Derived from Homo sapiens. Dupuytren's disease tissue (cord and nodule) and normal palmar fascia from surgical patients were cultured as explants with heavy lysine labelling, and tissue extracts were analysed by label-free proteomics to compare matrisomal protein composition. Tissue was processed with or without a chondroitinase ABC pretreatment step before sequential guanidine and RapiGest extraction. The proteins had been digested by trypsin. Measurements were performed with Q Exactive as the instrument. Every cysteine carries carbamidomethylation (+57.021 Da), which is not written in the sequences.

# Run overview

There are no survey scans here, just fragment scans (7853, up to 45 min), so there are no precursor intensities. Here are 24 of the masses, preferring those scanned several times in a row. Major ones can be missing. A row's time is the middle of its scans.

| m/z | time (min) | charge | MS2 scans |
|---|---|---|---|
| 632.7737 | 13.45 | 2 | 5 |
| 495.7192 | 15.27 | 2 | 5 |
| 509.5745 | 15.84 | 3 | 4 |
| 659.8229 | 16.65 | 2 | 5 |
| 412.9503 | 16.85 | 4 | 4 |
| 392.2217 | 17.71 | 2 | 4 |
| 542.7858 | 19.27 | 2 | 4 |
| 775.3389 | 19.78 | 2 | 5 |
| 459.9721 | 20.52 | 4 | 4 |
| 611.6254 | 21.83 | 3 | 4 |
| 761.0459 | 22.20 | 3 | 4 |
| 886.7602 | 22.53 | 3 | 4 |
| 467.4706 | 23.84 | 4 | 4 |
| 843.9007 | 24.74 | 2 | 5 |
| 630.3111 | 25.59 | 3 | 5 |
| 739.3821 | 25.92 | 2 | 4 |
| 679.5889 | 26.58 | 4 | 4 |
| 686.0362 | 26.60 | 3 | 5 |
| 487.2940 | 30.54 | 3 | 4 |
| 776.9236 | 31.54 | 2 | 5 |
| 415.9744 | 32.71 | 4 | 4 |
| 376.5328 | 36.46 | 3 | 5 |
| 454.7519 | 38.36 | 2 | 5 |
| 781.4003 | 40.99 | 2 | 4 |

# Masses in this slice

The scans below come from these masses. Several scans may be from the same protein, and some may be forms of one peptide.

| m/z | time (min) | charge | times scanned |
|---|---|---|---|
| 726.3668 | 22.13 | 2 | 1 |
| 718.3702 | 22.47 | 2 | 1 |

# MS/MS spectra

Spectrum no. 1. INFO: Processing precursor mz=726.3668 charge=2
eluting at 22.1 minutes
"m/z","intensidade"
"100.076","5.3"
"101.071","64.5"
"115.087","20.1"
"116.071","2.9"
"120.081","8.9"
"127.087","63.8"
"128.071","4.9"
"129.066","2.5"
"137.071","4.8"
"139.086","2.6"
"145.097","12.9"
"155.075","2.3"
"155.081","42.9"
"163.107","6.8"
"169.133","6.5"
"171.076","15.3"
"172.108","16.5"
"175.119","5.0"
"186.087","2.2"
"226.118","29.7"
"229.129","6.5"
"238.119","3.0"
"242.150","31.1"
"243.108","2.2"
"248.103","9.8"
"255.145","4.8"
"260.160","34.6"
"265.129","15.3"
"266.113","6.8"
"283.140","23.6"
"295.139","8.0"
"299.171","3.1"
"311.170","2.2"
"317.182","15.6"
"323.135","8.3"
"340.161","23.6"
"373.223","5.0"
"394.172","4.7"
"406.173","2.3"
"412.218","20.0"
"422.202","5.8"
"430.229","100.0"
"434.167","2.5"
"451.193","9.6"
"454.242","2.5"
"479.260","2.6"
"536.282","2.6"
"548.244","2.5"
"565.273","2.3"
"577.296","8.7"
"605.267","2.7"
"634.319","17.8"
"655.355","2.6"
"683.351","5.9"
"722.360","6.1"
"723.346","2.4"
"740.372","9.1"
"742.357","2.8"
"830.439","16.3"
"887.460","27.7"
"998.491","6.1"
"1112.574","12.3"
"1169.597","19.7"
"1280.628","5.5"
Sequences that fit:
1) GPQGPQGPVGFP[Oxidation]GP[Oxidation]K | 75%
Marked peaks: 101.071 imm(Q), 120.081 imm(F), 127.087 a2, 137.071 b2-H2O, 155.081 b2, 171.076 int(P[Oxidation]G), 186.087 int(QG), 226.118 int(PQ), 242.150 y2-H2O, 255.145 a3, 260.160 y2, 265.129 b3-H2O, 266.113 b3-NH3, 283.140 b3, 299.171 y3-H2O, 311.170 int(GPVG), 317.182 y3, 323.135 b4-NH3, 340.161 b4, 412.218 y4-H2O, 430.229 y4, 479.260 int(PQGPV), 536.282 int(PQGPVG), 548.244 b6-NH3, 565.273 b6, 577.296 y5, 605.267 b7-NH3, 634.319 y6, 830.439 y8, 887.460 y9, 998.491 y10-NH3, 1112.574 y11, 1169.597 y12, 1280.628 y13-NH3

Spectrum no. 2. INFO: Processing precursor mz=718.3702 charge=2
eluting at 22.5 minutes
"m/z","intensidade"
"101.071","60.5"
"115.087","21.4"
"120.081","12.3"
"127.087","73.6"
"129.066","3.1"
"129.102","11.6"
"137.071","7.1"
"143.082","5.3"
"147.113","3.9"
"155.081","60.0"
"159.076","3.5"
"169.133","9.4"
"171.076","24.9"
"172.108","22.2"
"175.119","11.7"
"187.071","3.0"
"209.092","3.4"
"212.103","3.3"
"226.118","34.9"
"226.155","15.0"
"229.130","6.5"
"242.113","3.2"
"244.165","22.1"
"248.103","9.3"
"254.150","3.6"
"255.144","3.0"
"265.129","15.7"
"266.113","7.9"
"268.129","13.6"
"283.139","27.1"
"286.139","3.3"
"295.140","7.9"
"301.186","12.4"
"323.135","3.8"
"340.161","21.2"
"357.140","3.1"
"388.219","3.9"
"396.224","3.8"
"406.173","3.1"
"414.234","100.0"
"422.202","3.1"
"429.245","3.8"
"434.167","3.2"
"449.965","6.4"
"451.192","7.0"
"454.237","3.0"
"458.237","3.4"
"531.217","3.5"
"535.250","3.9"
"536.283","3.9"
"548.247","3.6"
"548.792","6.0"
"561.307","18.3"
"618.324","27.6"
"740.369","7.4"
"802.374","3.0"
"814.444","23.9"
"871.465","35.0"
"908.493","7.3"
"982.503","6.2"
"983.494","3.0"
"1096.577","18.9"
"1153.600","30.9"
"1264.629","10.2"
Sequences that fit:
1) GPQGPQGPVGFP[Oxidation]GPK | 90%
Marked peaks: 101.071 imm(Q), 120.081 imm(F), 127.087 a2, 129.102 y1-H2O, 137.071 b2-H2O, 143.082 int(P[Oxidation]G-CO), 147.113 y1, 155.081 b2, 171.076 int(P[Oxidation]G), 226.118 int(PQ), 226.155 y2-H2O, 244.165 y2, 254.150 int(GPV), 255.144 a3, 265.129 b3-H2O, 266.113 b3-NH3, 268.129 int(P[Oxidation]GP), 283.139 b3, 301.186 y3, 323.135 b4-NH3, 340.161 b4, 396.224 y4-H2O, 414.234 y4, 536.283 int(PQGPVG), 548.247 b6-NH3, 548.792 y11++, 561.307 y5, 618.324 y6, 814.444 y8, 871.465 y9, 982.503 y10-NH3, 1096.577 y11, 1153.600 y12, 1264.629 y13-NH3

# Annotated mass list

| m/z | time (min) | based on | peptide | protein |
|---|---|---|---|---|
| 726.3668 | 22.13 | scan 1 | GPQGPQGPVGFP[Oxidation]GP[Oxidation]K (uncertain) | COL11A1, if the peptide is right |
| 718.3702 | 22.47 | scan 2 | GPQGPQGPVGFP[Oxidation]GPK | COL11A1 |